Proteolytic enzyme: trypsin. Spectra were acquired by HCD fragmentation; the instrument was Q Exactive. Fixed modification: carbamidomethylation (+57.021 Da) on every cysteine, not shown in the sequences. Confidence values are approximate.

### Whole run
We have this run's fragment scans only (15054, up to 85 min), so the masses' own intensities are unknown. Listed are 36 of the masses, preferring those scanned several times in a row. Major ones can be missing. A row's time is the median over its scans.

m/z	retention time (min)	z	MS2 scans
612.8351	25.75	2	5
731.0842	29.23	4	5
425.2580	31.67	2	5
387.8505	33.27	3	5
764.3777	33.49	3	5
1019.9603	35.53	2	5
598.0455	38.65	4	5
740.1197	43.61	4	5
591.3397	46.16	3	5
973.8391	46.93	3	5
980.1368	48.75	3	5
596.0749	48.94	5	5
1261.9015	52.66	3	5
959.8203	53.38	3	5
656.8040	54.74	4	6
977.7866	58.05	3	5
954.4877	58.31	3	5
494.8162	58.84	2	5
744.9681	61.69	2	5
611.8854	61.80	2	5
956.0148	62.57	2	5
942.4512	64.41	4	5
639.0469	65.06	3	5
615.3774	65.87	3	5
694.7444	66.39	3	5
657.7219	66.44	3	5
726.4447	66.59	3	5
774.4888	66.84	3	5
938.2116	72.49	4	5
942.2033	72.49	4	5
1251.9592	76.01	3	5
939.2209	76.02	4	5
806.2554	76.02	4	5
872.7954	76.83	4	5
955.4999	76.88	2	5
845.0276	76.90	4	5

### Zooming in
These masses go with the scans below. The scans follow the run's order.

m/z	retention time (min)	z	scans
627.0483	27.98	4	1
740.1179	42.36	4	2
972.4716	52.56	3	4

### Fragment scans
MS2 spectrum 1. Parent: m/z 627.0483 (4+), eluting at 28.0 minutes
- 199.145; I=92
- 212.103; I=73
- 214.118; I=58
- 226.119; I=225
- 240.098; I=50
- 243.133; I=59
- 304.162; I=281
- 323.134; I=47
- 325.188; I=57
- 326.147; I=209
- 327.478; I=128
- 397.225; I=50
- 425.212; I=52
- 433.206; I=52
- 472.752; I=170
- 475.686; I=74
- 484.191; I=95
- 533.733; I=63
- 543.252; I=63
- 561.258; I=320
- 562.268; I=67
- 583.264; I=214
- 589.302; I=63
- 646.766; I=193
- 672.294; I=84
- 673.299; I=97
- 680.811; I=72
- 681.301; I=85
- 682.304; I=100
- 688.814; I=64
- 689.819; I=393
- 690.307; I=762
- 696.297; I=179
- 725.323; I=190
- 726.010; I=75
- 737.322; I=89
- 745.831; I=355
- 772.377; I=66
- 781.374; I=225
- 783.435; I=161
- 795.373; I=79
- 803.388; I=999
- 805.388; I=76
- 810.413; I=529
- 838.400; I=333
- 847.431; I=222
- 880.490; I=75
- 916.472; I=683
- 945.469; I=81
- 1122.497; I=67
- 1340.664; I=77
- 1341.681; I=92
Fragment ions: 304.162 y2 +ER | 433.206 y3 +E | 561.258 y4 +Q | 690.307 y5 +E | 803.388 y6 +I | 916.472 y7 +I | 1340.664 y11 | 199.145 b2 +VV | 583.264 b11 2+ | 688.814 b13 2+ +PN | 745.831 b14 2+ +N | 795.373 b15 2+ +V | 543.252 y4-H2O | 672.294 y5-H2O | 737.322 b14-NH3 2+ | 212.103 PN internal | 214.118 VN internal | 243.133 IE internal | 326.147 PNN internal | 425.212 PNNV internal
Leading candidate: VVNQGTGKDLDPNNVIIEQEER with a calcium ion in place of two protons (+37.947 Da) (unlocalised), 40%

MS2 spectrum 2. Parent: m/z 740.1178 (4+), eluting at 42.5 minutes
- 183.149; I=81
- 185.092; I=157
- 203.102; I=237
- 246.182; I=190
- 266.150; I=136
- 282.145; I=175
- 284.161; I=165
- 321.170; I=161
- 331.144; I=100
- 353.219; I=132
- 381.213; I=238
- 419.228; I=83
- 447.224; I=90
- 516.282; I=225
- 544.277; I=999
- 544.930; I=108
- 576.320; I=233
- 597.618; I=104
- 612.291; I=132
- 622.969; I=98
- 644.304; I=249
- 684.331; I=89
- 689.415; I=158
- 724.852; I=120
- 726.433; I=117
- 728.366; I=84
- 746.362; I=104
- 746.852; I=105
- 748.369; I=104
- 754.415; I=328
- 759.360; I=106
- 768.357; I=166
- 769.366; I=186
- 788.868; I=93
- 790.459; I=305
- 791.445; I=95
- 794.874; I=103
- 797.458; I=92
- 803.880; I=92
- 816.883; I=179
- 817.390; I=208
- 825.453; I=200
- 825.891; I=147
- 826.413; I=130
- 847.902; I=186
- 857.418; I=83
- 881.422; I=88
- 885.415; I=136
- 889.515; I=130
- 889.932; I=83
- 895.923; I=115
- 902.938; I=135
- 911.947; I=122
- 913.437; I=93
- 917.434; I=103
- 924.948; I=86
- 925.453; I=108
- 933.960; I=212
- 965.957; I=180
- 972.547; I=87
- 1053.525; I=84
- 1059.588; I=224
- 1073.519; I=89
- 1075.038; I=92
Fragment ions: 246.182 y2 +VK | 576.320 y5 +GCL | 689.415 y6 +L | 790.459 y7 +T | 889.515 y8 +V | 203.102 b2 +TT | 185.092 b2-H2O
Leading candidate: TTTAPSVYPLVPGCSDTSGSSVTLGCLVK picked at isotope +3, 60%

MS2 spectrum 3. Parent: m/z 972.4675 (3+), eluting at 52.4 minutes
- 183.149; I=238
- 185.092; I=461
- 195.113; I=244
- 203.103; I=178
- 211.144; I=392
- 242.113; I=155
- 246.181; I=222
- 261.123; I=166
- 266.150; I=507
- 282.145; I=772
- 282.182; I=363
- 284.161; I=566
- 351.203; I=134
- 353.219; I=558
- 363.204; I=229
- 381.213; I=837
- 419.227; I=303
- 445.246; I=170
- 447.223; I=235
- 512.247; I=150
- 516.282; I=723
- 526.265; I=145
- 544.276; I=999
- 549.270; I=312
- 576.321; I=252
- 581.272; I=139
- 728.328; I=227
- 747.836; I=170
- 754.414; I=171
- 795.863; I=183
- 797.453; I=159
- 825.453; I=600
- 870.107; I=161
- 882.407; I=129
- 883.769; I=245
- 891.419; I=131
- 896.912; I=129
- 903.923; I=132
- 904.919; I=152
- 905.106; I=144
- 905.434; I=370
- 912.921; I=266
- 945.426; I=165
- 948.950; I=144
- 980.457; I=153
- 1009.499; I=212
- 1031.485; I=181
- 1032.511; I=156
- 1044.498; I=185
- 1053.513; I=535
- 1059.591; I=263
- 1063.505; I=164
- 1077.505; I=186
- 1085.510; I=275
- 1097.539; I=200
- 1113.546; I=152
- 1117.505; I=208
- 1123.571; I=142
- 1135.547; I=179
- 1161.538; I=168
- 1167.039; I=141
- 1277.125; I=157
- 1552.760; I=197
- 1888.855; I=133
Fragment ions: none made
Leading candidate: no reliable match

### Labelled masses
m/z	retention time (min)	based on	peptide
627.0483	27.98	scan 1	VVNQGTGKDLDPNNVIIEQEER + a calcium ion in place of two protons (+37.947 Da) (site open) (only a guess)
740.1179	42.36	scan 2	TTTAPSVYPLVPGCSDTSGSSVTLGCLVK picked at isotope +3 (uncertain)
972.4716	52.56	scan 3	unknown